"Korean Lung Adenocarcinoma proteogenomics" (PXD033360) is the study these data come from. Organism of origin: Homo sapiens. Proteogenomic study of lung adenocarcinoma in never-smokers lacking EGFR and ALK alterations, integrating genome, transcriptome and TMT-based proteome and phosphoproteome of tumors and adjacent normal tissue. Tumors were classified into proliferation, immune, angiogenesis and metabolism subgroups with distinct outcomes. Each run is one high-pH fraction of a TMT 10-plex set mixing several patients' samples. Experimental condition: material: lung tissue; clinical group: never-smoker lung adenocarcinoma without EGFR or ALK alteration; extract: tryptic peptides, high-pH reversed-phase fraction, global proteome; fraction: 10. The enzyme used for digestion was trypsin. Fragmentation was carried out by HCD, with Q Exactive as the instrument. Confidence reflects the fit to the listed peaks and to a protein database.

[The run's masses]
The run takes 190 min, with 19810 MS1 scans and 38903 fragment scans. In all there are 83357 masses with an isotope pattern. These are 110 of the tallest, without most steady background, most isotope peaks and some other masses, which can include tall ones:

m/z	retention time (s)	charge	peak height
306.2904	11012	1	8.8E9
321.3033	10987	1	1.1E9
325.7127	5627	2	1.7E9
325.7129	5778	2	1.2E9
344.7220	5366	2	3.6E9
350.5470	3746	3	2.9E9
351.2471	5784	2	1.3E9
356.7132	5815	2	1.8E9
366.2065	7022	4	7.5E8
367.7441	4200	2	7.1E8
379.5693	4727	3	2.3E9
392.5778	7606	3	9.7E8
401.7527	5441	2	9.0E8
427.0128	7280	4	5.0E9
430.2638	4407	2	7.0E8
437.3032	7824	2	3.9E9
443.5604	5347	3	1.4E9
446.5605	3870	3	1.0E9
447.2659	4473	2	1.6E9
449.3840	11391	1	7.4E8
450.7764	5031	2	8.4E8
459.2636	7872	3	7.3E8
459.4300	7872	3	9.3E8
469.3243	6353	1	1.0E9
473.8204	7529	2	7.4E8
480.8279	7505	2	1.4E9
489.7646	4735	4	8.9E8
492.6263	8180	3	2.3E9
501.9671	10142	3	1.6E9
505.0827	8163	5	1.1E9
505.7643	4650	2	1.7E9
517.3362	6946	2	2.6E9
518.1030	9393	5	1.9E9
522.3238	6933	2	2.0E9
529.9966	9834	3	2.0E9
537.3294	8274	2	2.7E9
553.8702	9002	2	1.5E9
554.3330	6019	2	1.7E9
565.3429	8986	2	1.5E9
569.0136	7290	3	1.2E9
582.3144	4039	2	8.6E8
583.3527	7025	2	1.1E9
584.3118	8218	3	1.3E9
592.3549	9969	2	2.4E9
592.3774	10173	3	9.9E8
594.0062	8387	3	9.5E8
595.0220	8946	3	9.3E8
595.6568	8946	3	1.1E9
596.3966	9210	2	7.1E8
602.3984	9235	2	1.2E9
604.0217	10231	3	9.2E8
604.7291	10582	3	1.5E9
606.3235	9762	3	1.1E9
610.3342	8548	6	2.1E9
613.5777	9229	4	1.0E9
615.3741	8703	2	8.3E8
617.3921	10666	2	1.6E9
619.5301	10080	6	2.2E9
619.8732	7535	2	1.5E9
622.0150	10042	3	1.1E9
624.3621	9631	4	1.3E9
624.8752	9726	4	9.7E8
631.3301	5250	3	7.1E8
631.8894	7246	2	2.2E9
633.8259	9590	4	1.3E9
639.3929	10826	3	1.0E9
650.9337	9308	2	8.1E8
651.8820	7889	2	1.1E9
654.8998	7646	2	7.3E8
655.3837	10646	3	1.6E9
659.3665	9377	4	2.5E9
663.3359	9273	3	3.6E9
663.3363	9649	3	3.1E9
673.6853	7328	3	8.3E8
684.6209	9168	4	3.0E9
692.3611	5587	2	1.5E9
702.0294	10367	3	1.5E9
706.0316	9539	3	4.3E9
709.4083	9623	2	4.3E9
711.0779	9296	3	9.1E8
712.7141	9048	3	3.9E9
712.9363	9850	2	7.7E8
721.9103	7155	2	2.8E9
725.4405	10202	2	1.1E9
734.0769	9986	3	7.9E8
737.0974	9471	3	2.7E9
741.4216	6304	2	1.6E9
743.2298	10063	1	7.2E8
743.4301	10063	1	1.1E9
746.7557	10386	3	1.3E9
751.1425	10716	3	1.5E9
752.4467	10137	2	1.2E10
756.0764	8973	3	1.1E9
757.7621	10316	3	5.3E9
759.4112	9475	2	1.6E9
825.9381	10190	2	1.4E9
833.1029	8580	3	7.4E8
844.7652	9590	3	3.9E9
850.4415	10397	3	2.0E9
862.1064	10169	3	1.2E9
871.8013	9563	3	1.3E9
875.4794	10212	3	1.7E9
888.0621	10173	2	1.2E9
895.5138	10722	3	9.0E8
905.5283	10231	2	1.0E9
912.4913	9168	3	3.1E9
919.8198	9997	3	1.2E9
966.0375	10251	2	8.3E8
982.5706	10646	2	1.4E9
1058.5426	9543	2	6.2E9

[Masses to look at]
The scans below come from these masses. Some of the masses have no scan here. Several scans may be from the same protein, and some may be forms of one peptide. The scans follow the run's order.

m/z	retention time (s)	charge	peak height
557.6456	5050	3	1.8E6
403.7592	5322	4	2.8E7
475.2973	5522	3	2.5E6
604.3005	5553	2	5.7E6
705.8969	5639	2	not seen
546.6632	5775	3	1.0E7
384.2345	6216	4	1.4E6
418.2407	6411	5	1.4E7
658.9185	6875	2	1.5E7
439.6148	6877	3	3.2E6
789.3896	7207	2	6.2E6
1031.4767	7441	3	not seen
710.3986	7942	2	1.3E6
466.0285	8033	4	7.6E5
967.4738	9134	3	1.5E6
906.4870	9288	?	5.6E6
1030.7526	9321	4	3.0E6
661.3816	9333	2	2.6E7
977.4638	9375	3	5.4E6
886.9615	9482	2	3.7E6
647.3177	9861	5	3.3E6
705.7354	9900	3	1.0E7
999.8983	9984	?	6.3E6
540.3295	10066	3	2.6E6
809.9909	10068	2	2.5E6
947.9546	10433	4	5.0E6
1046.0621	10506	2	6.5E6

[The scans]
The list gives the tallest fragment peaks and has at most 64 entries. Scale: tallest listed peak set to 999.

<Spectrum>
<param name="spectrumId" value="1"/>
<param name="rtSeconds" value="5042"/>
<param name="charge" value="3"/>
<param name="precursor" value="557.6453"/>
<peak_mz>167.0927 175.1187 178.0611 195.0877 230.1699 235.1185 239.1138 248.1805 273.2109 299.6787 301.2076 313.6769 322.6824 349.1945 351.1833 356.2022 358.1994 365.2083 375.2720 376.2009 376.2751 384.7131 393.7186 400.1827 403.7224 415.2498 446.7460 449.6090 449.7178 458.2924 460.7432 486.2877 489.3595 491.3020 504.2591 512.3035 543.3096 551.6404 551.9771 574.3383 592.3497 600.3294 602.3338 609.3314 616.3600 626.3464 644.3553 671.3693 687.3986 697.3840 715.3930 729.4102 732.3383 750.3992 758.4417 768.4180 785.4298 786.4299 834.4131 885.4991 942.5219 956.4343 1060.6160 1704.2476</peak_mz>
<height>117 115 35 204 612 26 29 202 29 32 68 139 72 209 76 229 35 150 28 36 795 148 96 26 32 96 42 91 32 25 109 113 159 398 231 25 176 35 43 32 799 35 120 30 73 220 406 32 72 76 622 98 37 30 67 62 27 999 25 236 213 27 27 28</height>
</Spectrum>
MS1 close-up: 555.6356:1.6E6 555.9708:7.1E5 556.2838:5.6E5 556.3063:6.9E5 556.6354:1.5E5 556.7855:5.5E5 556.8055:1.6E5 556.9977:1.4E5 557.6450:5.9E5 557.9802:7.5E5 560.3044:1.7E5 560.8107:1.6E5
Peaks accounted for: 167.0927 = internal GH-CO; 195.0877 = internal GH; 230.1699 = whole tag; 239.1138 = internal HT; 273.2109 = a1; 301.2076 = b1; 356.2022 = y4-H2O++; 365.2083 = y4++; 376.2751 = y1; 384.7131 = y5-H2O++; 393.7186 = y5++; 415.2498 = b2; 458.2924 = a3; 486.2877 = b3; 491.3020 = y2; 543.3096 = b4; 551.6404 = prec-H2O+++; 551.9771 = prec-H2O+++ isotope; 574.3383 = y3-H2O; 592.3497 = y3; 616.3600 = a5; 626.3464 = b5-H2O; 644.3553 = b5; 687.3986 = a6; 697.3840 = b6-H2O; 715.3930 = b6; 729.4102 = y4; 768.4180 = b7-H2O; 786.4299 = b7; 885.4991 = b8; 942.5219 = b9
Top hit: (tmt)-ANAGTAAVGHTDK(tmt)
Match probability: 99%
Source protein: Pyridoxal-dependent decarboxylase domain-containing protein 1 (PDXDC1, Q6P996) (or a close relative)

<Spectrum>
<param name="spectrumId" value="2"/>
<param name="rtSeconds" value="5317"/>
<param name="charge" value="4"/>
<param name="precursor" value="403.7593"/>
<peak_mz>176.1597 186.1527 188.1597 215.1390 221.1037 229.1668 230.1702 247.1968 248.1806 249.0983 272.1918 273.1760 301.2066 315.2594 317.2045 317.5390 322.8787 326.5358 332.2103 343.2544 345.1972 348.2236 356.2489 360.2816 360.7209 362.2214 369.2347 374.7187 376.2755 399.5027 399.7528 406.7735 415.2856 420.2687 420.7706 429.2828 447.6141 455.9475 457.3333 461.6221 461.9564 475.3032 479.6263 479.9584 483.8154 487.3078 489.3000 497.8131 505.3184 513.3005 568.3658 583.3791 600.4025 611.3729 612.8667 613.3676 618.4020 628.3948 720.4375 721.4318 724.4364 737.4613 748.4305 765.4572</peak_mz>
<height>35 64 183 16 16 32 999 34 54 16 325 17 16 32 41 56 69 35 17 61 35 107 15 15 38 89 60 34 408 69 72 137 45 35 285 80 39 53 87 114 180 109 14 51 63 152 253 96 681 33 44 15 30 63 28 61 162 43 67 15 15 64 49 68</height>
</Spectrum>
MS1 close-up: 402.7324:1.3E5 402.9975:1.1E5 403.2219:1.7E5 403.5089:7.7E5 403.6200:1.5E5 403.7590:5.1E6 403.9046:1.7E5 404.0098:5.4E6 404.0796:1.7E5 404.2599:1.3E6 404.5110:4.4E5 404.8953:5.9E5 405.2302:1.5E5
Peaks accounted for: 230.1702 = whole tag; 376.2755 = y1; 399.5027 = prec-NH3++++; 399.7528 = prec-NH3++++ isotope; 487.3078 = y2-H2O; 489.3000 = b4-NH3++; 497.8131 = b4++; 505.3184 = y2; 618.4020 = y3
Top hit: (tmt)-M(ox)LK(tmt)FLEK(tmt)
Match probability: 60%
Source protein: Caspase-10 (CASP10, Q92851), if the peptide is right

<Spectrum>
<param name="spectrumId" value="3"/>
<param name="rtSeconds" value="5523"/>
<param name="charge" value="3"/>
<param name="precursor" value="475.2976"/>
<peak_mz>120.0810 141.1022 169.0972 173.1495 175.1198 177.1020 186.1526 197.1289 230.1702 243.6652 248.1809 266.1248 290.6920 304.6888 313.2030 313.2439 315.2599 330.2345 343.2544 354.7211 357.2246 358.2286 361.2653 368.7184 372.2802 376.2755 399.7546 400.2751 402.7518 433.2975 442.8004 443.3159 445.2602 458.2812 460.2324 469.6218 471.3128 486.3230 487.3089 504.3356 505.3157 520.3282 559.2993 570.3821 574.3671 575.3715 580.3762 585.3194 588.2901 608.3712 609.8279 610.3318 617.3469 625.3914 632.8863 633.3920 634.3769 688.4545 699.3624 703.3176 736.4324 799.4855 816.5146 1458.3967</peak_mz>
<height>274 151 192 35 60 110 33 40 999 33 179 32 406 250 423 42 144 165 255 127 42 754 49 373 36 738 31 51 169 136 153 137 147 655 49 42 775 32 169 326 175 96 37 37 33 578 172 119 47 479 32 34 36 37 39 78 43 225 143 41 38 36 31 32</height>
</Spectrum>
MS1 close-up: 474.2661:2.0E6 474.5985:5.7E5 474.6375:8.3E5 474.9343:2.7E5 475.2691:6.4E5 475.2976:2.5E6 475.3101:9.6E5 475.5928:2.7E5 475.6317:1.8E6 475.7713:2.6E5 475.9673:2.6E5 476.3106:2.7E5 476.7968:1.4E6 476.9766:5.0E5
Peaks accounted for: 230.1702 = whole tag; 266.1248 = internal HQ; 304.6888 = b3++; 330.2345 = a1; 358.2286 = b1; 368.7184 = b4++; 376.2755 = y1; 443.3159 = a2; 469.6218 = prec-NH3+++; 471.3128 = b2; 486.3230 = y2-H2O; 487.3089 = y2-NH3; 504.3356 = y2; 575.3715 = y3; 580.3762 = a3; 608.3712 = b3; 688.4545 = y4; 736.4324 = b4; 799.4855 = y5-NH3; 816.5146 = y5
Top hit: (tmt)-QIHQIAQK(tmt)
Match probability: 99%
Source protein: NF-kappa-B-repressing factor (NKRF, O15226)

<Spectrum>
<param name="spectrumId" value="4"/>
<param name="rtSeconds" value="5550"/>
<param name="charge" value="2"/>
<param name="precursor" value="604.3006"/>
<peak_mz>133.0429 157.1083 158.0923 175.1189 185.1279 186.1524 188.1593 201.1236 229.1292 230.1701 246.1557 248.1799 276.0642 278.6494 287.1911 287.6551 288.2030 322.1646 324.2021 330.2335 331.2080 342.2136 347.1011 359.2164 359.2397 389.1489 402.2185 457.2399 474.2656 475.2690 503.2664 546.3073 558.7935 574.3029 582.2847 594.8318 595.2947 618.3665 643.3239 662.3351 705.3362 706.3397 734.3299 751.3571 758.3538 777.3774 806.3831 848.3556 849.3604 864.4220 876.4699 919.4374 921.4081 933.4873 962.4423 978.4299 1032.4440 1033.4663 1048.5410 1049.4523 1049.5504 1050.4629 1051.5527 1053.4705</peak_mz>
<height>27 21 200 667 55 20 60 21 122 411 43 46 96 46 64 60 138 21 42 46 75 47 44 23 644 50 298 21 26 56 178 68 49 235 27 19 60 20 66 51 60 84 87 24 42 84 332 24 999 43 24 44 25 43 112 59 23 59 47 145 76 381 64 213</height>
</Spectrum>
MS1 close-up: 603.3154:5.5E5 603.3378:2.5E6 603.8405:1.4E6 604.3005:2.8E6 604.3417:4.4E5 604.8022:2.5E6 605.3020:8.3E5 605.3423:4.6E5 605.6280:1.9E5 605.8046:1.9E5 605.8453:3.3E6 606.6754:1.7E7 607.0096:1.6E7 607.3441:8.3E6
Peaks accounted for: 133.0429 = immonium C(cam); 157.1083 = y1-H2O; 158.0923 = y1-NH3; 175.1189 = y1; 185.1279 = internal LA; 229.1292 = y2-NH3; 230.1701 = whole tag; 246.1557 = y2; 276.0642 = internal C(cam)D; 287.1911 = b1; 342.2136 = y3-NH3; 347.1011 = internal AC(cam)D; 359.2397 = y3; 389.1489 = internal C(cam)DL; 402.2185 = b2; 457.2399 = y4-NH3; 474.2656 = y4; 475.2690 = a3; 503.2664 = b3; 546.3073 = a4; 574.3029 = b4; 595.2947 = prec-H2O++; 705.3362 = y6; 706.3397 = a5; 734.3299 = b5; 806.3831 = y7; 849.3604 = b6; 921.4081 = y8; 962.4423 = b7
Top hit: (tmt)-GDTAC(cam)DLAR
Match probability: 99%
Source protein: Cyclin-dependent kinase 4 inhibitor C (CDKN2C, P42773)

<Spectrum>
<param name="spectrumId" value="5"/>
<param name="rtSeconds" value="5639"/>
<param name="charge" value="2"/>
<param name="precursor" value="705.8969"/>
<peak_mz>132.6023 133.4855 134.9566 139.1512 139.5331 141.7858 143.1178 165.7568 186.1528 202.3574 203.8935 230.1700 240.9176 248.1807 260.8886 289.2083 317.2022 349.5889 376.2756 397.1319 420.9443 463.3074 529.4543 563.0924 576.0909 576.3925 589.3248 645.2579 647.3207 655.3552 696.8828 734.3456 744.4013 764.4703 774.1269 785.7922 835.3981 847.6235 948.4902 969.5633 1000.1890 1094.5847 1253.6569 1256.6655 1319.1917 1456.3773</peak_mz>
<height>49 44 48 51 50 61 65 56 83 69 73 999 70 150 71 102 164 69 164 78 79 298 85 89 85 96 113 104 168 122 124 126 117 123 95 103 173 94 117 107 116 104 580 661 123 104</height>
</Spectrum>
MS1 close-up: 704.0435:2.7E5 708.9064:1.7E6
Peaks accounted for: 230.1700 = whole tag; 289.2083 = a1; 317.2022 = b1; 376.2756 = y1; 463.3074 = y2; 576.3925 = y3; 647.3207 = b4; 696.8828 = prec-H2O++; 734.3456 = b5; 764.4703 = y5; 835.3981 = b6; 948.4902 = b7; 1094.5847 = y8
Top hit: (tmt)-SSNESTLSK(tmt)
Match probability: 99%
Source protein: DmX-like protein 1 (DMXL1, Q9Y485)

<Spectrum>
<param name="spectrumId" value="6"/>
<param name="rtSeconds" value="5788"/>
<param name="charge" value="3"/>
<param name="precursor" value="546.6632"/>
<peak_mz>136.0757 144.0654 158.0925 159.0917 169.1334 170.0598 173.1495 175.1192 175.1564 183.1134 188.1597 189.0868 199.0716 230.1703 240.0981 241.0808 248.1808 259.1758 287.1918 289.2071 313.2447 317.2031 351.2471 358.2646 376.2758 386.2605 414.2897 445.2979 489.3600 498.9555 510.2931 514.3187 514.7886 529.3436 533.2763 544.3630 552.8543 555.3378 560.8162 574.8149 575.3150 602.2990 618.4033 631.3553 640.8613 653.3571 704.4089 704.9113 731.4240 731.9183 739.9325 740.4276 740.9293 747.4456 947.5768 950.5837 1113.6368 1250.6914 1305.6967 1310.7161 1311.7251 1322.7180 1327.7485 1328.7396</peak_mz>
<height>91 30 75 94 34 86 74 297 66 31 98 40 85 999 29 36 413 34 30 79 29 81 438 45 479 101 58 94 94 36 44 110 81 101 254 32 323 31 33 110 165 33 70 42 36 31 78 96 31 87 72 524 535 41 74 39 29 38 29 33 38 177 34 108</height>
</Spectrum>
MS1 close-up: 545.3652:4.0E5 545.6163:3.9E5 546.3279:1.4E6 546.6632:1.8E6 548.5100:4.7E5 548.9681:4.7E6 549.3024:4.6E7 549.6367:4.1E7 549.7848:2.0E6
Peaks accounted for: 230.1703 = whole tag; 289.2071 = a1; 317.2031 = b1; 358.2646 = y1-H2O; 376.2758 = y1; 489.3600 = y2; 510.2931 = b5++; 533.2763 = b3; 552.8543 = y5++; 574.8149 = b6++; 575.3150 = b6++ isotope; 618.4033 = y3; 631.3553 = b7++; 747.4456 = y4
Top hit: (tmt)-STDK(tmt)EEIK(tmt) isolated at M+1
Match probability: 99%
Source protein: Interferon-induced protein with tetratricopeptide repeats 3 (IFIT3, O14879)

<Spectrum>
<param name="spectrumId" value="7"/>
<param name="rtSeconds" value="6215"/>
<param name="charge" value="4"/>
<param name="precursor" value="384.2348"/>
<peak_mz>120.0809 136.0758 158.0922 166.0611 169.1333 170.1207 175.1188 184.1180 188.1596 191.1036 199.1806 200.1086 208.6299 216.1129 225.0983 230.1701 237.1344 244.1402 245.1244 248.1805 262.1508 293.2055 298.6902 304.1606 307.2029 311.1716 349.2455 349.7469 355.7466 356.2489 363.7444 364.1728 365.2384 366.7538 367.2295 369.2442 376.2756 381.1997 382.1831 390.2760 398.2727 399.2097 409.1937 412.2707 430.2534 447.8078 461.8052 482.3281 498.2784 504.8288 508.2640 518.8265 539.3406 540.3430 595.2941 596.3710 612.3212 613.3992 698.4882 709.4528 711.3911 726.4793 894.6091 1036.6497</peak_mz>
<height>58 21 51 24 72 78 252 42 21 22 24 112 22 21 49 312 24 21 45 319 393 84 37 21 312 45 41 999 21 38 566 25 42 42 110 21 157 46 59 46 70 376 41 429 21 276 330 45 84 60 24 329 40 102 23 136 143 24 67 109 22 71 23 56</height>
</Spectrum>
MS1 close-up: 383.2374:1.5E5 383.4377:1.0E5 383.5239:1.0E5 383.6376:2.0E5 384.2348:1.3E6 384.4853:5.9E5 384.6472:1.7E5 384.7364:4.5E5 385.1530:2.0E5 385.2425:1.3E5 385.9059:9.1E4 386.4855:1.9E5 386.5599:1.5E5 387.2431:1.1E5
Peaks accounted for: 158.0922 = y1-NH3; 175.1188 = y1; 191.1036 = y3-H2O++; 200.1086 = y3++; 225.0983 = internal HS; 230.1701 = whole tag; 237.1344 = internal VH; 244.1402 = y2-H2O; 245.1244 = y2-NH3; 262.1508 = y2; 298.6902 = b3-NH3++; 307.2029 = b3++; 311.1716 = internal PVN; 363.7444 = b4++; 381.1997 = y3-H2O; 382.1831 = y3-NH3; 399.2097 = y3; 412.2707 = b5++; 461.8052 = b6++; 482.3281 = b2-NH3; 498.2784 = y4; 518.8265 = b7++; 595.2941 = y5-NH3; 596.3710 = b3-NH3; 612.3212 = y5; 613.3992 = b3; 698.4882 = a4; 709.4528 = b4-NH3; 711.3911 = y6; 726.4793 = b4; 1036.6497 = b7
Top hit: (tmt)-RLNLPVNVHSR
Match probability: 99%
Source protein: Deoxyribonuclease TATDN3 (TATDN3, Q17R31)

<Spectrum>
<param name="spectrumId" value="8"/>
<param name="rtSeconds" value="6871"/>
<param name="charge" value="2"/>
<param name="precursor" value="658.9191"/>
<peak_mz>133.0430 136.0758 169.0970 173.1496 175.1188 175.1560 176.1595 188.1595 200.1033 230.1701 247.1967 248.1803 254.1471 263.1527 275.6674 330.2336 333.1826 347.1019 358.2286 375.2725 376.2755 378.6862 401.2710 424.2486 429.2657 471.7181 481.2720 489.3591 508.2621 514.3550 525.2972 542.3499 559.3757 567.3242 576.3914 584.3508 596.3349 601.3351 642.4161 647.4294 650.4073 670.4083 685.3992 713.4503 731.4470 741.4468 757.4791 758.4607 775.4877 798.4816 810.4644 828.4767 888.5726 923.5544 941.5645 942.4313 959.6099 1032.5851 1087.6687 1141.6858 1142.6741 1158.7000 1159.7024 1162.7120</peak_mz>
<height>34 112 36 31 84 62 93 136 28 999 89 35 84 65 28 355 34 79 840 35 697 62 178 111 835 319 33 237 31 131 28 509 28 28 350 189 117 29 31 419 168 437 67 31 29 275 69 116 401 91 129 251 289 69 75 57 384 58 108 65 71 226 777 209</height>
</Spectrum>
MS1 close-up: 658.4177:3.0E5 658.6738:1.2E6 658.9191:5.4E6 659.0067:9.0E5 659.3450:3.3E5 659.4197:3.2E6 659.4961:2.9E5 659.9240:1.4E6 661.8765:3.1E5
Peaks accounted for: 200.1033 = internal QA; 230.1701 = whole tag; 330.2336 = a1; 358.2286 = b1; 376.2755 = y1; 401.2710 = a2; 429.2657 = b2; 489.3591 = y2; 514.3550 = a3; 542.3499 = b3; 576.3914 = y3; 642.4161 = a4; 647.4294 = y4; 650.4073 = prec-NH3++; 670.4083 = b4; 713.4503 = a5; 741.4468 = b5; 757.4791 = y5-H2O; 758.4607 = y5-NH3; 775.4877 = y5; 810.4644 = b6-H2O; 828.4767 = b6; 888.5726 = y6; 923.5544 = b7-H2O; 941.5645 = b7; 959.6099 = y7
Top hit: (tmt)-QAIQASIK(tmt)
Match probability: 99%
Source protein: N-acetylgalactosaminyltransferase 7 (GALNT7, Q86SF2)
Apparently also in the isolation window: (tmt)-GHTAC(cam)ADAYLTPAIQR, 3+, precursor 658.67. Ions: 175.1188 = y1; 424.2486 = b2; 525.2972 = b3; 584.3508 = y5; 596.3349 = b4; 685.3992 = y6; 798.4816 = y7; 942.4313 = b7; 1032.5851 = y9

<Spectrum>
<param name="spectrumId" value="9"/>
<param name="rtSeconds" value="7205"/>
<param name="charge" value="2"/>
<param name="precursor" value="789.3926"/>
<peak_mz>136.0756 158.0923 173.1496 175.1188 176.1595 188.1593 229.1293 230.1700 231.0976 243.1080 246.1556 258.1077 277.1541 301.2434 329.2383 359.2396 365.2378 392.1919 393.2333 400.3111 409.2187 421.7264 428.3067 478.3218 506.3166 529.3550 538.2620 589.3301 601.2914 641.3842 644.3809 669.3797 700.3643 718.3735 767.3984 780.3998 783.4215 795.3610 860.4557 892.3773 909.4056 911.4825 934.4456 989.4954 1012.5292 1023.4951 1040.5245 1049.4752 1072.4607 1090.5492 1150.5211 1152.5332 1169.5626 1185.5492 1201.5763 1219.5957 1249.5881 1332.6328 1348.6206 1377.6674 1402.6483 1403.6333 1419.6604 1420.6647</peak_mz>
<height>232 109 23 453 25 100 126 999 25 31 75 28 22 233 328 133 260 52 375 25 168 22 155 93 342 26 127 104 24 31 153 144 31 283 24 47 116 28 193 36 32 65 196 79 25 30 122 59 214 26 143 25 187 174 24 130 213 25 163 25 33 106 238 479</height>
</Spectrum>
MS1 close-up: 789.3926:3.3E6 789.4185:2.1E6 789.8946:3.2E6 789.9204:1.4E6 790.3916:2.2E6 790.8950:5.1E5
Peaks accounted for: 136.0756 = immonium Y; 158.0923 = y1-NH3; 175.1188 = y1; 229.1293 = y2-NH3; 230.1700 = whole tag; 243.1080 = internal NQ; 246.1556 = y2; 258.1077 = internal QE; 277.1541 = internal IY; 365.2378 = a1; 392.1919 = y3-NH3; 393.2333 = b1; 409.2187 = y3; 478.3218 = a2; 506.3166 = b2; 538.2620 = y4; 641.3842 = a3; 669.3797 = b3; 783.4215 = b4; 795.3610 = y6; 892.3773 = y7-NH3; 909.4056 = y7; 911.4825 = b5; 1012.5292 = a6; 1023.4951 = b6-NH3; 1040.5245 = b6; 1072.4607 = y8; 1152.5332 = b7-NH3; 1169.5626 = b7; 1185.5492 = y9; 1332.6328 = b8
Top hit: (tmt)-YIYNQEEYAR
Match probability: 99%
Source protein: HLA class II histocompatibility antigen, DR beta 4 chain (HLA-DRB4, P13762)
Apparently also in the isolation window: (tmt)-VVTDTDETELAR, 2+, precursor 789.42. Ions: 359.2396 = y3; 428.3067 = b2; 529.3550 = b3; 589.3301 = y5; 644.3809 = b4; 718.3735 = y6; 860.4557 = b6; 934.4456 = y8; 989.4954 = b7; 1049.4752 = y9; 1090.5492 = b8; 1150.5211 = y10; 1249.5881 = y11

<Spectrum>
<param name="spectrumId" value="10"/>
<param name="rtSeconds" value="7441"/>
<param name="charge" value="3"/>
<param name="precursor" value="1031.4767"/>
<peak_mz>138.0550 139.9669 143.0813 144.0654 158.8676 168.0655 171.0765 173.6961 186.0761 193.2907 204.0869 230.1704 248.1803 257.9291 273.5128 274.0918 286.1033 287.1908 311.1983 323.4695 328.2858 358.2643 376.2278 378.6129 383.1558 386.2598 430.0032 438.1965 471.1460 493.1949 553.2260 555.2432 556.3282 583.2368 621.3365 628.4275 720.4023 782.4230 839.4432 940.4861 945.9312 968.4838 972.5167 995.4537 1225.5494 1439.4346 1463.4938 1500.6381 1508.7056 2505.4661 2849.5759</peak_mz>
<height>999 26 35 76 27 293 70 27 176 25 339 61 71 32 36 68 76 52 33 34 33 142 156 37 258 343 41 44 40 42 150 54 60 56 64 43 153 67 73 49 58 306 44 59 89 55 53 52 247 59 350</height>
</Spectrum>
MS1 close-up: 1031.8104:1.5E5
Peaks accounted for: none
Top hit: unknown

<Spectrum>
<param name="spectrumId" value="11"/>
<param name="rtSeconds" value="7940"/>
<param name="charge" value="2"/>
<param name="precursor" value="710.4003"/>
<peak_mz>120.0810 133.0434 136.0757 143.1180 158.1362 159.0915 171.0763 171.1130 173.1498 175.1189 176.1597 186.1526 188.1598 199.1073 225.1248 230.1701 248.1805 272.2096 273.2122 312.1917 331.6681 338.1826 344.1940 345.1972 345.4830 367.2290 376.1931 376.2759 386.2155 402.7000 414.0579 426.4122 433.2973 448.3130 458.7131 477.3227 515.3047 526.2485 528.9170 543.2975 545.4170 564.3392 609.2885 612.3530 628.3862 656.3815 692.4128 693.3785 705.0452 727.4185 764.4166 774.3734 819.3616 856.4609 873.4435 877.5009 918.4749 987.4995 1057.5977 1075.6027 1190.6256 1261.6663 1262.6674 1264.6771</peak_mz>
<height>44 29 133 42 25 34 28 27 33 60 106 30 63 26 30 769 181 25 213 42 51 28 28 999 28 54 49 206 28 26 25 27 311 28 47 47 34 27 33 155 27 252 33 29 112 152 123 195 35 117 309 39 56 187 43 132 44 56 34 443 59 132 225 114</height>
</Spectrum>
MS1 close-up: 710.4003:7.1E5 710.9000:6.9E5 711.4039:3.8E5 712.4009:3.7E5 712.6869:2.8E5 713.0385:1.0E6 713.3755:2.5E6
Peaks accounted for: 171.1130 = internal PT-CO; 199.1073 = internal PT; 230.1701 = whole tag; 312.1917 = internal PTL; 345.1972 = b1; 376.2759 = y1; 433.2973 = y2; 515.3047 = a3; 543.2975 = b3; 564.3392 = y3; 628.3862 = a4; 656.3815 = b4; 693.3785 = y4; 727.4185 = b5; 764.4166 = y5; 856.4609 = b6; 877.5009 = y6; 987.4995 = b7; 1057.5977 = y8-H2O; 1075.6027 = y8
Top hit: (tmt)-DPTLAEMGK(tmt)
Match probability: 99%
Source protein: Pyridoxal-dependent decarboxylase domain-containing protein 1 (PDXDC1, Q6P996) (or a close relative)

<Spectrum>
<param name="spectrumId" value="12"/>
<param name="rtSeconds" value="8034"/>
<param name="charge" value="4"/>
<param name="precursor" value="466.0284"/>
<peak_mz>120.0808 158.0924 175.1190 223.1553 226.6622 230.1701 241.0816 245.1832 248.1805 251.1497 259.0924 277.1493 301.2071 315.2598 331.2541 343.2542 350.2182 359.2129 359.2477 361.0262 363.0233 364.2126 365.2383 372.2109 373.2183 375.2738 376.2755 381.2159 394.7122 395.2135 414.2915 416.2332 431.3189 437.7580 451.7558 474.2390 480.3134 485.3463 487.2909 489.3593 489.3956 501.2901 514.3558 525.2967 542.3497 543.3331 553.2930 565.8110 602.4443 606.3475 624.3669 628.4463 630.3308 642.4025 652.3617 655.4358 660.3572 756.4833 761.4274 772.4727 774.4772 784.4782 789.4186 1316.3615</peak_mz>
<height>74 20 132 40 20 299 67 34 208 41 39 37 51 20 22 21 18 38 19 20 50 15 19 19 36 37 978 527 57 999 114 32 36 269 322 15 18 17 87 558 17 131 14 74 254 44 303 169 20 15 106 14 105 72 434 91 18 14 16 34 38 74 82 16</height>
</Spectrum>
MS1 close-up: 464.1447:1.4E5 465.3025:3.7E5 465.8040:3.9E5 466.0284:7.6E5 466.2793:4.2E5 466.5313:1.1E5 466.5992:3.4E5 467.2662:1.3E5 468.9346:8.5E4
Peaks accounted for: 223.1553 = internal HI-CO; 230.1701 = whole tag; 241.0816 = internal EE-H2O; 245.1832 = y2++; 251.1497 = internal HI; 259.0924 = internal EE; 277.1493 = b3++; 350.2182 = internal VHI; 359.2129 = b1; 359.2477 = y1-NH3; 376.2755 = y1; 395.2135 = b5++; 416.2332 = b2; 451.7558 = b6++; 489.3593 = y2; 501.2901 = b7++; 525.2967 = a3; 553.2930 = b3; 565.8110 = b8++; 602.4443 = y3; 624.3669 = a4; 630.3308 = b9++; 652.3617 = b4; 761.4274 = a5; 789.4186 = b5
Top hit: (tmt)-EGHVHIVEELLK(tmt)
Match probability: 99%
Source protein: Kinase D-interacting substrate of 220 kDa (KIDINS220, Q9ULH0)

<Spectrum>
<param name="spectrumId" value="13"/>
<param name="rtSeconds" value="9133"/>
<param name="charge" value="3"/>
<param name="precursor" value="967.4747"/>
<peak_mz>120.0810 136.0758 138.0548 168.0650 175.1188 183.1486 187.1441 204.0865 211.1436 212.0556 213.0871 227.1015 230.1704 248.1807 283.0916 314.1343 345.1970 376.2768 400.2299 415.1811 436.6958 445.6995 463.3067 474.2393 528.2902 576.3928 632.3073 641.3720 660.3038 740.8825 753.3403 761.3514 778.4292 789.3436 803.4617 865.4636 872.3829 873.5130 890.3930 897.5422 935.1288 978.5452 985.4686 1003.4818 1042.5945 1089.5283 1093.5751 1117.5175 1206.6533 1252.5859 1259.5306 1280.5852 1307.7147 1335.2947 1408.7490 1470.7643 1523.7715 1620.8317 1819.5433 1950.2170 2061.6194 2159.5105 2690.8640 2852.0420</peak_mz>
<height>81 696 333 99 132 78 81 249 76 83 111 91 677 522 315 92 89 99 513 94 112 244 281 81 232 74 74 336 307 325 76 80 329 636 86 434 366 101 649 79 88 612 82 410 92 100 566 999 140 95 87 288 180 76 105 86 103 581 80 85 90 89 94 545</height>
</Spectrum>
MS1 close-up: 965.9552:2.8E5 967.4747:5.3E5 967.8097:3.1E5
Peaks accounted for: 136.0758 = immonium Y; 175.1188 = y1; 213.0871 = internal PD; 230.1704 = whole tag; 314.1343 = internal PDT; 345.1970 = b1; 400.2299 = y3; 415.1811 = internal PDTT; 474.2393 = b2; 528.2902 = y4; 632.3073 = a4; 641.3720 = y5; 660.3038 = b4; 761.3514 = a5; 778.4292 = y6; 789.3436 = b5; 865.4636 = y7; 872.3829 = b6-H2O; 890.3930 = b6; 978.5452 = y8; 985.4686 = b7-H2O; 1003.4818 = b7; 1089.5283 = a8; 1093.5751 = y9; 1117.5175 = b8; 1206.6533 = y10; 1252.5859 = a9; 1280.5852 = b9; 1307.7147 = y11; 1408.7490 = y12; 1523.7715 = y13; 1620.8317 = y14
Top hit: (tmt)-DEGEETLNYPDTTIDLSHLQPQR
Match probability: 99%
Source protein: Ribosome quality control complex subunit NEMF (NEMF, O60524)

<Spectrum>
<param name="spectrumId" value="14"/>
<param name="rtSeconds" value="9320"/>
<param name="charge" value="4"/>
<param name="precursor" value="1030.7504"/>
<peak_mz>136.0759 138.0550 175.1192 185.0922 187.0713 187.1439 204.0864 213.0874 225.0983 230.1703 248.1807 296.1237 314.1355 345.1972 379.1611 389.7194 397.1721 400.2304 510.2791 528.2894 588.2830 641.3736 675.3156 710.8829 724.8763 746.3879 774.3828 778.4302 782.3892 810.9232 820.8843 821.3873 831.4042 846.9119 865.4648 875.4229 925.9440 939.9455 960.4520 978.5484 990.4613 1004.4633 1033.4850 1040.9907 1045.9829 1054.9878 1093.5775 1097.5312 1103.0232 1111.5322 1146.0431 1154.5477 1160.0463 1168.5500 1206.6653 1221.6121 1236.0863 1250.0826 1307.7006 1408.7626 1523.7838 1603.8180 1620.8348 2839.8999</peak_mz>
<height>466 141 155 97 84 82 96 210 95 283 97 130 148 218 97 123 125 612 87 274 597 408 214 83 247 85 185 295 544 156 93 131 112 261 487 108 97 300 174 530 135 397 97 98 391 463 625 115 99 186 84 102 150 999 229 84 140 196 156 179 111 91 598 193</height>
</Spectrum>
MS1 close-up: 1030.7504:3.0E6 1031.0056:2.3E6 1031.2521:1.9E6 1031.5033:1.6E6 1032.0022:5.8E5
Peaks accounted for: 136.0759 = immonium Y; 175.1192 = y1; 185.0922 = internal PD-CO; 187.0713 = internal GE; 213.0874 = internal PD; 225.0983 = internal SH; 230.1703 = whole tag; 296.1237 = internal PDT-H2O; 314.1355 = internal PDT; 345.1972 = b1; 389.7194 = y6++; 400.2304 = y3; 510.2791 = y4-H2O; 528.2894 = y4; 588.2830 = b3; 641.3736 = y5; 675.3156 = b4; 724.8763 = b9++; 746.3879 = a5; 774.3828 = b5; 778.4302 = y6; 782.3892 = b10++; 810.9232 = y14++; 831.4042 = b6; 846.9119 = b11++; 865.4648 = y7; 875.4229 = b12++; 939.9455 = b13++; 960.4520 = b7; 978.5484 = y8; 1004.4633 = b14++; 1045.9829 = b15-H2O++; 1054.9878 = b15++; 1093.5775 = y9; 1103.0232 = b16-NH3++; 1111.5322 = b16++; 1160.0463 = b17-NH3++; 1168.5500 = b17++; 1206.6653 = y10; 1250.0826 = b18++; 1307.7006 = y11; 1408.7626 = y12; 1523.7838 = y13; 1603.8180 = y14-NH3; 1620.8348 = y14
Top hit: (tmt)-DQDSVGEMK(tmt)DEGEETLNYPDTTIDLSHLQPQR isolated at M+1
Match probability: 99%
Source protein: Ribosome quality control complex subunit NEMF (NEMF, O60524)

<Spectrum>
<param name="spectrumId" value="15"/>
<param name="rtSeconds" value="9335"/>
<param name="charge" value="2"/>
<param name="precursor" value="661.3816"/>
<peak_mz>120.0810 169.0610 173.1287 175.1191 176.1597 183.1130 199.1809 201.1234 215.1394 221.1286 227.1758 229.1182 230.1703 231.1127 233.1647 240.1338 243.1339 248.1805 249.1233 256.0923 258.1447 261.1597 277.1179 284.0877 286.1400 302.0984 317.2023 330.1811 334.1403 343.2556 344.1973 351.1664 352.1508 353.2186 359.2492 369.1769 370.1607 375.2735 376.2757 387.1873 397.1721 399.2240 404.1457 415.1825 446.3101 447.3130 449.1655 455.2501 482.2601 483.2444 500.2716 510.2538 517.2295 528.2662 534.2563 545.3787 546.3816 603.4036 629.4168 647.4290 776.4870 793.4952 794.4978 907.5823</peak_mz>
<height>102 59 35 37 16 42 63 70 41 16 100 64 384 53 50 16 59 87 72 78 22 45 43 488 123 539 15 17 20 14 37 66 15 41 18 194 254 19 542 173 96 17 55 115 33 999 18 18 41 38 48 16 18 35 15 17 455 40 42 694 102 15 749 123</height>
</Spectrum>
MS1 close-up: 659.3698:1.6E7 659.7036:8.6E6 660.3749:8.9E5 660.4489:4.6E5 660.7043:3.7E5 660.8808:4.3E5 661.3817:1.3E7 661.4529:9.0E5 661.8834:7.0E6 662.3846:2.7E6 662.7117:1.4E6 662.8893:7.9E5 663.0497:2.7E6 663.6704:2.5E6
Peaks accounted for: 120.0810 = immonium F; 169.0610 = b2-H2O; 173.1287 = internal TV-CO; 183.1130 = internal TV-H2O; 199.1809 = internal LL-CO; 201.1234 = internal TV; 221.1286 = internal FT-CO; 227.1758 = internal LL; 229.1182 = internal DL; 230.1703 = whole tag; 231.1127 = internal FT-H2O; 233.1647 = internal LF-CO; 249.1233 = internal FT; 261.1597 = internal LF; 284.0877 = b3-H2O; 286.1400 = internal GDL; 302.0984 = b3; 359.2492 = y1-NH3; 376.2757 = y1; 387.1873 = a4; 397.1721 = b4-H2O; 399.2240 = internal GDLL; 415.1825 = b4; 447.3130 = y2; 500.2716 = a5; 510.2538 = b5-H2O; 528.2662 = b5; 546.3816 = y3; 629.4168 = y4-H2O; 647.4290 = y4; 776.4870 = y5-H2O; 794.4978 = y5; 907.5823 = y6
Top hit: EGDLLFTVAK(tmt)
Match probability: 99%
Source protein: Eukaryotic translation initiation factor 3 subunit I (EIF3I, Q13347)

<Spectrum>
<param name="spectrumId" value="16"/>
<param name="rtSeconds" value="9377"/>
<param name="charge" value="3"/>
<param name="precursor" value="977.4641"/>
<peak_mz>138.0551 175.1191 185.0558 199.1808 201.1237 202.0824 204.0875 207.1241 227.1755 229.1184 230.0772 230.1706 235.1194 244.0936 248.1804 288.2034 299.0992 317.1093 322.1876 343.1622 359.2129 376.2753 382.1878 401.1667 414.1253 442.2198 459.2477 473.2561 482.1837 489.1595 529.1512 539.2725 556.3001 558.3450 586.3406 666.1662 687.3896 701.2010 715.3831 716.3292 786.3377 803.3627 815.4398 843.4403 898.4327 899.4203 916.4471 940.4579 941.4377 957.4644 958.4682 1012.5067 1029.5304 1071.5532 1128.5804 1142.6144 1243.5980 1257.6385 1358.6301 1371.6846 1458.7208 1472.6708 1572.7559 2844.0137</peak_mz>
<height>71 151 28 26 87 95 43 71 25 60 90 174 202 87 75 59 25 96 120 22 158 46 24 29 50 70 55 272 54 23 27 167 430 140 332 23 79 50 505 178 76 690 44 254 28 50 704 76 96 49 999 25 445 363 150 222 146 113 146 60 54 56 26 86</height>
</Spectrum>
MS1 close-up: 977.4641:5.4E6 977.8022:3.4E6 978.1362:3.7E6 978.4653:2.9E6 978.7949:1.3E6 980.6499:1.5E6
Peaks accounted for: 175.1191 = y1; 199.1808 = internal LL-CO; 201.1237 = internal LS; 202.0824 = internal NS; 207.1241 = internal PH-CO; 227.1755 = internal LL; 229.1184 = internal DL; 230.0772 = internal DN; 230.1706 = whole tag; 235.1194 = internal PH; 244.0936 = internal QD; 299.0992 = internal DNS-H2O; 317.1093 = internal DNS; 322.1876 = y2; 343.1622 = internal NDL; 359.2129 = b1; 382.1878 = internal PHF; 401.1667 = internal DLGD; 442.2198 = y3-NH3; 459.2477 = y3; 473.2561 = b2; 482.1837 = internal SC(cam)PH; 539.2725 = y4-NH3; 556.3001 = y4; 558.3450 = a3; 586.3406 = b3; 687.3896 = a4; 715.3831 = b4; 716.3292 = y5; 786.3377 = y6-NH3; 803.3627 = y6; 843.4403 = b5; 898.4327 = y7-H2O; 899.4203 = y7-NH3; 916.4471 = y7; 940.4579 = b6-H2O; 941.4377 = b6-NH3; 958.4682 = b6; 1012.5067 = y8-NH3; 1029.5304 = y8; 1071.5532 = b7; 1128.5804 = b8; 1142.6144 = y9; 1243.5980 = b9; 1257.6385 = y10; 1358.6301 = b10; 1371.6846 = y11; 1458.7208 = y12; 1472.6708 = b11; 1572.7559 = y13
Top hit: (tmt)-ENLEQDLGDDNSNDLLLSC(cam)PHFR
Match probability: 99%
Source protein: Signal-induced proliferation-associated 1-like protein 3 (SIPA1L3, O60292)

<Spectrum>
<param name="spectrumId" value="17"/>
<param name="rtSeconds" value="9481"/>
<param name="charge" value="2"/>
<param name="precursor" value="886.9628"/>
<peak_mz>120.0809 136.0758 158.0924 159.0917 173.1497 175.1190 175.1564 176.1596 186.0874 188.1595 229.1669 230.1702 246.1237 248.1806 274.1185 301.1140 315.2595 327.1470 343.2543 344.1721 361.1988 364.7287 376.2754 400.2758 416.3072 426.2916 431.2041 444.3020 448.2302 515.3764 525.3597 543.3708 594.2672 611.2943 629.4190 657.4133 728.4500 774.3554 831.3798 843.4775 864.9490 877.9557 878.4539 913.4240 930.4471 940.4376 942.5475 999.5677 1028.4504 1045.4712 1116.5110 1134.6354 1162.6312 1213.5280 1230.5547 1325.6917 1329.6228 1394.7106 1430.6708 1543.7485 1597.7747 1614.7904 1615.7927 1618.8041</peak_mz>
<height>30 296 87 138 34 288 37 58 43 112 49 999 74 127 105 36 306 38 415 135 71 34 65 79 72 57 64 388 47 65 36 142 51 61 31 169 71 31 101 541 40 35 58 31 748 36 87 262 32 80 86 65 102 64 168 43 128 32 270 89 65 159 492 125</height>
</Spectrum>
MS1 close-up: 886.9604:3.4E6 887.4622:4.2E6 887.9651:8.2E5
Peaks accounted for: 136.0758 = immonium Y; 158.0924 = y1-NH3; 159.0917 = immonium W; 175.1190 = y1; 186.0874 = internal NA; 230.1702 = whole tag; 246.1237 = internal SW-CO; 274.1185 = internal SW; 301.1140 = internal NAD; 315.2595 = a1; 343.2543 = b1; 344.1721 = y2-NH3; 361.1988 = y2; 416.3072 = a2; 426.2916 = b2-H2O; 431.2041 = y3-NH3; 444.3020 = b2; 448.2302 = y3; 515.3764 = a3; 525.3597 = b3-H2O; 543.3708 = b3; 594.2672 = y4-NH3; 611.2943 = y4; 629.4190 = a4; 657.4133 = b4; 728.4500 = b5; 774.3554 = y5; 831.3798 = y6; 843.4775 = b6; 877.9557 = prec-H2O++; 878.4539 = prec-NH3++; 913.4240 = y7-NH3; 930.4471 = y7; 942.5475 = b7; 999.5677 = b8; 1028.4504 = y8-NH3; 1045.4712 = y8; 1116.5110 = y9; 1134.6354 = a9; 1162.6312 = b9; 1213.5280 = y10-NH3; 1230.5547 = y10; 1325.6917 = b10; 1329.6228 = y11; 1394.7106 = b11-H2O; 1430.6708 = y12
Top hit: (tmt)-LTVNADVGYYSWR
Match probability: 99%
Source protein: START domain-containing protein 10 (STARD10, Q9Y365)

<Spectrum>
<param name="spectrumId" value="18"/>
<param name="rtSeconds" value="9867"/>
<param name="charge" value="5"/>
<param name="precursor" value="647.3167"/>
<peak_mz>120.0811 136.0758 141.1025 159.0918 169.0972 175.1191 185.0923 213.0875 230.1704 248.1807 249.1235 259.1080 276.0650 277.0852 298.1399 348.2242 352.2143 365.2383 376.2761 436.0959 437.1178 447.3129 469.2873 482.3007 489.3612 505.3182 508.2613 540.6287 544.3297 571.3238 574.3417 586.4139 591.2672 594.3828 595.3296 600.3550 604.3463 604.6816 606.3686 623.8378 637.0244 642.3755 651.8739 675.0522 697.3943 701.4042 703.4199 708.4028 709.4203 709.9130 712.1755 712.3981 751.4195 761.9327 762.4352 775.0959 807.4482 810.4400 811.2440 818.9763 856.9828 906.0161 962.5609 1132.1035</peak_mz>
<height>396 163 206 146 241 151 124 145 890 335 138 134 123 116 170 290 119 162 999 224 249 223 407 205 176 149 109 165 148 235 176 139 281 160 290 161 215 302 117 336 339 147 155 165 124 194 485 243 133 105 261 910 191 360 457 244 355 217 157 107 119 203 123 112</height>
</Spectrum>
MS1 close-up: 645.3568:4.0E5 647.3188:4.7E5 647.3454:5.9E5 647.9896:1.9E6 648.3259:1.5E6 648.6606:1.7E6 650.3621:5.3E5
Peaks accounted for: 136.0758 = immonium Y; 230.1704 = whole tag; 348.2242 = y3++; 376.2761 = y1; 469.2873 = y5++; 595.3296 = y7++; 651.8739 = y8++; 701.4042 = y9++
Top hit: (tmt)-M(ox)EC(cam)C(cam)DVPAETLYDVLHDIEYRK(tmt) isolated at M+2
Match probability: 45%
Source protein: START domain-containing protein 10 (STARD10, Q9Y365), if the peptide is right

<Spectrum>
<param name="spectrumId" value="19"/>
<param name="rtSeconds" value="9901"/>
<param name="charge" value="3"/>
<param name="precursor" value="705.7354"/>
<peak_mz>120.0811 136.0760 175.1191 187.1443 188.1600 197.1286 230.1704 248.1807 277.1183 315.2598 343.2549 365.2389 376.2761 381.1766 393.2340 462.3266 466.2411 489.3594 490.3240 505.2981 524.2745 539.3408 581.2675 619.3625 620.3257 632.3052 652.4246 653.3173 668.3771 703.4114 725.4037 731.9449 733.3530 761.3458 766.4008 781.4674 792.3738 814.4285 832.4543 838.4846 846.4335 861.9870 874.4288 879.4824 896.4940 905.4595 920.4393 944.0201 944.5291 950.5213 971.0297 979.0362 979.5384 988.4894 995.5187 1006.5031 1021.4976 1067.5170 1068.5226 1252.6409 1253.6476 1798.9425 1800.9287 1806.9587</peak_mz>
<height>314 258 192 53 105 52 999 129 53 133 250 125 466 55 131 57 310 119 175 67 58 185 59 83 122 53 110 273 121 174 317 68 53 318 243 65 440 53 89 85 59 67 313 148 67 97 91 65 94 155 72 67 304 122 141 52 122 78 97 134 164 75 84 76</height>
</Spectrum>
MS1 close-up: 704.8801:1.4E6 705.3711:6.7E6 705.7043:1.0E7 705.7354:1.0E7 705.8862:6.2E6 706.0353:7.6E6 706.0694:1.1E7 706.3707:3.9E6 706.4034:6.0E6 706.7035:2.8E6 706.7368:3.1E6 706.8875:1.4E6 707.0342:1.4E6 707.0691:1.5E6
Peaks accounted for: 136.0760 = immonium Y; 230.1704 = whole tag; 365.2389 = a1; 376.2761 = y1; 393.2340 = b1; 489.3594 = y2; 524.2745 = b2; 652.4246 = y3; 653.3173 = b3; 731.9449 = y10++; 766.4008 = b4; 781.4674 = y4; 861.9870 = y12++; 879.4824 = b5; 896.4940 = y5; 950.5213 = b6
Top hit: (tmt)-YMELLALRDEYIK(tmt)
Match probability: 99%
Source protein: Myotubularin (MTM1, Q13496)

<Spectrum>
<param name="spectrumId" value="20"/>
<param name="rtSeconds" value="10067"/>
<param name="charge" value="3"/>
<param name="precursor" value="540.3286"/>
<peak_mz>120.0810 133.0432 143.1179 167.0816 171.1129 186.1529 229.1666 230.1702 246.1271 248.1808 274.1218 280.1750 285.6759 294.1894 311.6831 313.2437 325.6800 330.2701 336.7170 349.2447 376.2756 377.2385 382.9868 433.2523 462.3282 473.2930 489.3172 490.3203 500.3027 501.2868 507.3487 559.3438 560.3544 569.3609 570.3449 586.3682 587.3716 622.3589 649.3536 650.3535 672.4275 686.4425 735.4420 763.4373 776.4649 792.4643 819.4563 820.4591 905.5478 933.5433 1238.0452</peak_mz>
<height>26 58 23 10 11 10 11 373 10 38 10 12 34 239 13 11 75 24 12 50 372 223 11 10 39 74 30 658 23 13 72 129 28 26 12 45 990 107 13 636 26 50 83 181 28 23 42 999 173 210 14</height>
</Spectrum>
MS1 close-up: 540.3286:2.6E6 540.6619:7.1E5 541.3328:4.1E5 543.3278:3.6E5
Peaks accounted for: 120.0810 = immonium F; 133.0432 = immonium C(cam); 143.1179 = internal IG-CO; 171.1129 = internal IG; 230.1702 = whole tag; 246.1271 = internal LC(cam)-CO; 274.1218 = internal LC(cam); 285.6759 = y3-NH3++; 294.1894 = y3++; 349.2447 = a1; 376.2756 = y1; 377.2385 = b1; 462.3282 = a2; 473.2930 = y2-NH3; 490.3203 = b2; 569.3609 = y3-H2O; 570.3449 = y3-NH3; 587.3716 = y3; 622.3589 = a3; 650.3535 = b3; 686.4425 = y4; 735.4420 = a4; 763.4373 = b4; 792.4643 = a5; 820.4591 = b5; 905.5478 = a6; 933.5433 = b6
Top hit: (tmt)-FLC(cam)IGLVPNK(tmt)
Match probability: 99%
Source protein: Caspase-10 (CASP10, Q92851)

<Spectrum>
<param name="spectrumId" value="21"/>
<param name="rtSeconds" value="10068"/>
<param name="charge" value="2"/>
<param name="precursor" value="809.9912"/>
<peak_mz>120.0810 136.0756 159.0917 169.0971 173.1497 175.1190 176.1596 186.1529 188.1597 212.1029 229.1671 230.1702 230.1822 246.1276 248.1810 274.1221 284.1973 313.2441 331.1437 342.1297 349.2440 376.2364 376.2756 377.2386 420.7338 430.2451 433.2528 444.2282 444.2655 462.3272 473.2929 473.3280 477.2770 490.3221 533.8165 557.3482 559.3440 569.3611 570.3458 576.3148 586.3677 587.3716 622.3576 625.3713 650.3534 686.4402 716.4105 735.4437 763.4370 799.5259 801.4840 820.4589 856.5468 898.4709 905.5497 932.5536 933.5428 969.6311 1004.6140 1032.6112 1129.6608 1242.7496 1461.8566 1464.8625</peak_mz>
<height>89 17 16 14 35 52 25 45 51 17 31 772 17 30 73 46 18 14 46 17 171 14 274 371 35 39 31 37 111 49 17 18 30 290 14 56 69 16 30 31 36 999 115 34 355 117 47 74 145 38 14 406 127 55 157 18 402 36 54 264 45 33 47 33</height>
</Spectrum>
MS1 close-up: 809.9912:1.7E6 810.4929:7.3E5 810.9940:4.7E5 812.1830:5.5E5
The same neutral mass as scan 20, at another charge and at about the same time. The peaks in common include that scan's b2, b3, b4, b5, b6, y1, y3 and y4.
Peaks accounted for: 120.0810 = immonium F; 212.1029 = internal PN; 230.1702 = whole tag; 246.1276 = internal LC(cam)-CO; 274.1221 = internal LC(cam); 284.1973 = internal IGL; 331.1437 = internal C(cam)IG; 349.2440 = a1; 376.2756 = y1; 377.2386 = b1; 444.2282 = internal LC(cam)IG; 462.3272 = a2; 473.2929 = y2-NH3; 490.3221 = b2; 569.3611 = y3-H2O; 570.3458 = y3-NH3; 587.3716 = y3; 622.3576 = a3; 650.3534 = b3; 686.4402 = y4; 735.4437 = a4; 763.4370 = b4; 799.5259 = y5; 801.4840 = prec-NH3++; 820.4589 = b5; 856.5468 = y6; 905.5497 = a6; 933.5428 = b6; 969.6311 = y7; 1004.6140 = a7; 1032.6112 = b7; 1129.6608 = b8; 1242.7496 = y9
Top hit: (tmt)-FLC(cam)IGLVPNK(tmt)
Match probability: 99%
Source protein: Caspase-10 (CASP10, Q92851)

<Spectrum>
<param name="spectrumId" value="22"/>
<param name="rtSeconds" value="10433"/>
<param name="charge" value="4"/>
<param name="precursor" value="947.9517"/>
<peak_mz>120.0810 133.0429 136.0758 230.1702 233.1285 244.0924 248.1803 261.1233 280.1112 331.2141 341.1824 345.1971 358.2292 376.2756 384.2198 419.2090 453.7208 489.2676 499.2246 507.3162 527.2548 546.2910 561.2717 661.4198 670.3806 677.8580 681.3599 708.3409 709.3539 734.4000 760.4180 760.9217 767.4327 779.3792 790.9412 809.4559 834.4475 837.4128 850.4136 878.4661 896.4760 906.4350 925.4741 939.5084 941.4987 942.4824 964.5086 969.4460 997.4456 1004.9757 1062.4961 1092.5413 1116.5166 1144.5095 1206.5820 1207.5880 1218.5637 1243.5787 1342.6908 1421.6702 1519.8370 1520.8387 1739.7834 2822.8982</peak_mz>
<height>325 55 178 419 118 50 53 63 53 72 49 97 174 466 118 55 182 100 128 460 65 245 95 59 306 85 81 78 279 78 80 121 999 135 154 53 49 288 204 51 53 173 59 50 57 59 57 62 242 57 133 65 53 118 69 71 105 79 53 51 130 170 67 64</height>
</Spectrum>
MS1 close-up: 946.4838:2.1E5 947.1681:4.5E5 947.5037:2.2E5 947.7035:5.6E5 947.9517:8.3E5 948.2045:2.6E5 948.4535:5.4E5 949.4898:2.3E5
Peaks accounted for: 120.0810 = immonium F; 133.0429 = immonium C(cam); 136.0758 = immonium Y; 230.1702 = whole tag; 233.1285 = internal PY-CO; 261.1233 = internal PY; 358.2292 = b1; 376.2756 = y1; 384.2198 = y4++; 489.2676 = b2; 507.3162 = y2; 546.2910 = b3; 670.3806 = y3; 681.3599 = a4; 709.3539 = b4; 767.4327 = y4; 837.4128 = b5; 878.4661 = y5-H2O; 896.4760 = y5; 969.4460 = a6; 997.4456 = b6; 1004.9757 = b14++; 1062.4961 = b15++; 1116.5166 = a7; 1144.5095 = b7; 1218.5637 = b18++; 1243.5787 = b8; 1739.7834 = b12
Top hit: (tmt)-QMGYQC(cam)FVSFFDLRDPSQIDNN(deam)EPYMK(tmt)
Match probability: 40%
Runners-up: (tmt)-QMGYQC(cam)FVSFFDLRDPSQIDNNEPYMK(tmt) isolated at M+1, probability 25%; (tmt)-QMGYQC(cam)FVSFFDLRDPSQIDN(deam)NEPYMK(tmt), probability 20%
Source protein: Eukaryotic translation initiation factor 3 subunit I (EIF3I, Q13347)

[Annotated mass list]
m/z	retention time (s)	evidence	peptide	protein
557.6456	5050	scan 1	(tmt)-ANAGTAAVGHTDK(tmt)	PDXDC1 (or a close relative)
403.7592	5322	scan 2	(tmt)-M(ox)LK(tmt)FLEK(tmt) (uncertain)	CASP10, if the peptide is right
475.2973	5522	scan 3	(tmt)-QIHQIAQK(tmt)	NKRF
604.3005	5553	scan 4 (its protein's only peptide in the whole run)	(tmt)-GDTAC(cam)DLAR	CDKN2C (rests on one peptide)
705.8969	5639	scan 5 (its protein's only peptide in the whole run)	(tmt)-SSNESTLSK(tmt)	DMXL1 (rests on one peptide)
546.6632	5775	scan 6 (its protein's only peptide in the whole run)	(tmt)-STDK(tmt)EEIK(tmt) isolated at M+1	IFIT3 (rests on one peptide)
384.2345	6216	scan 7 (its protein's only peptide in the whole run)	(tmt)-RLNLPVNVHSR	TATDN3 (rests on one peptide)
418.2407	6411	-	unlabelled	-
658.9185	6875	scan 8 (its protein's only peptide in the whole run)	(tmt)-QAIQASIK(tmt)	GALNT7 (rests on one peptide)
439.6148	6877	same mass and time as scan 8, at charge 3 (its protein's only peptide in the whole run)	(tmt)-QAIQASIK(tmt)	GALNT7 (rests on one peptide)
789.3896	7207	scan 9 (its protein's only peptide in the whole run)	(tmt)-YIYNQEEYAR	HLA-DRB4 (rests on one peptide)
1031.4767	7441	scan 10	unlabelled	-
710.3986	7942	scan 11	(tmt)-DPTLAEMGK(tmt)	PDXDC1 (or a close relative)
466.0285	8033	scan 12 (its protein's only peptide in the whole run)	(tmt)-EGHVHIVEELLK(tmt)	KIDINS220 (rests on one peptide)
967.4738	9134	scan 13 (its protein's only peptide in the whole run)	(tmt)-DEGEETLNYPDTTIDLSHLQPQR	NEMF (rests on one peptide)
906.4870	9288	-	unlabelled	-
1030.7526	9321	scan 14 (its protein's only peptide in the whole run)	(tmt)-DQDSVGEMK(tmt)DEGEETLNYPDTTIDLSHLQPQR isolated at M+1	NEMF (rests on one peptide)
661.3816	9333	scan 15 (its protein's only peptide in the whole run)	EGDLLFTVAK(tmt)	EIF3I (rests on one peptide)
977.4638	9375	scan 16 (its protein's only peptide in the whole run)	(tmt)-ENLEQDLGDDNSNDLLLSC(cam)PHFR	SIPA1L3 (rests on one peptide)
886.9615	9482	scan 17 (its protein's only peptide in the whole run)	(tmt)-LTVNADVGYYSWR	STARD10 (rests on one peptide)
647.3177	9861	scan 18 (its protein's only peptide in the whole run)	(tmt)-M(ox)EC(cam)C(cam)DVPAETLYDVLHDIEYRK(tmt) isolated at M+2 (only a guess)	STARD10, if the peptide is right (rests on one peptide)
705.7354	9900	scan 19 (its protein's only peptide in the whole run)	(tmt)-YMELLALRDEYIK(tmt)	MTM1 (rests on one peptide)
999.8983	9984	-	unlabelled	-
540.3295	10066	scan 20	(tmt)-FLC(cam)IGLVPNK(tmt)	CASP10
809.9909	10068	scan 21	(tmt)-FLC(cam)IGLVPNK(tmt)	CASP10
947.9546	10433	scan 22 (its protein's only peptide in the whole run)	(tmt)-QMGYQC(cam)FVSFFDLRDPSQIDNN(deam)EPYMK(tmt) (uncertain)	EIF3I (rests on one peptide)
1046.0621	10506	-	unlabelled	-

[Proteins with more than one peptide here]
- Scans 1 and 11: 2 peptides of Pyridoxal-dependent decarboxylase domain-containing protein 1 (PDXDC1, Q6P996). These scans cover residues 10-18 and 240-252 of its 788 residues. Each could also come from a close relative.
- Scans 13 and 14: 2 peptides of Ribosome quality control complex subunit NEMF (NEMF, O60524). These scans cover residues 760-791 of its 1076 residues.
- Scans 15 and 22: 2 peptides of Eukaryotic translation initiation factor 3 subunit I (EIF3I, Q13347). These scans cover residues 21-30 and 115-141 of its 325 residues.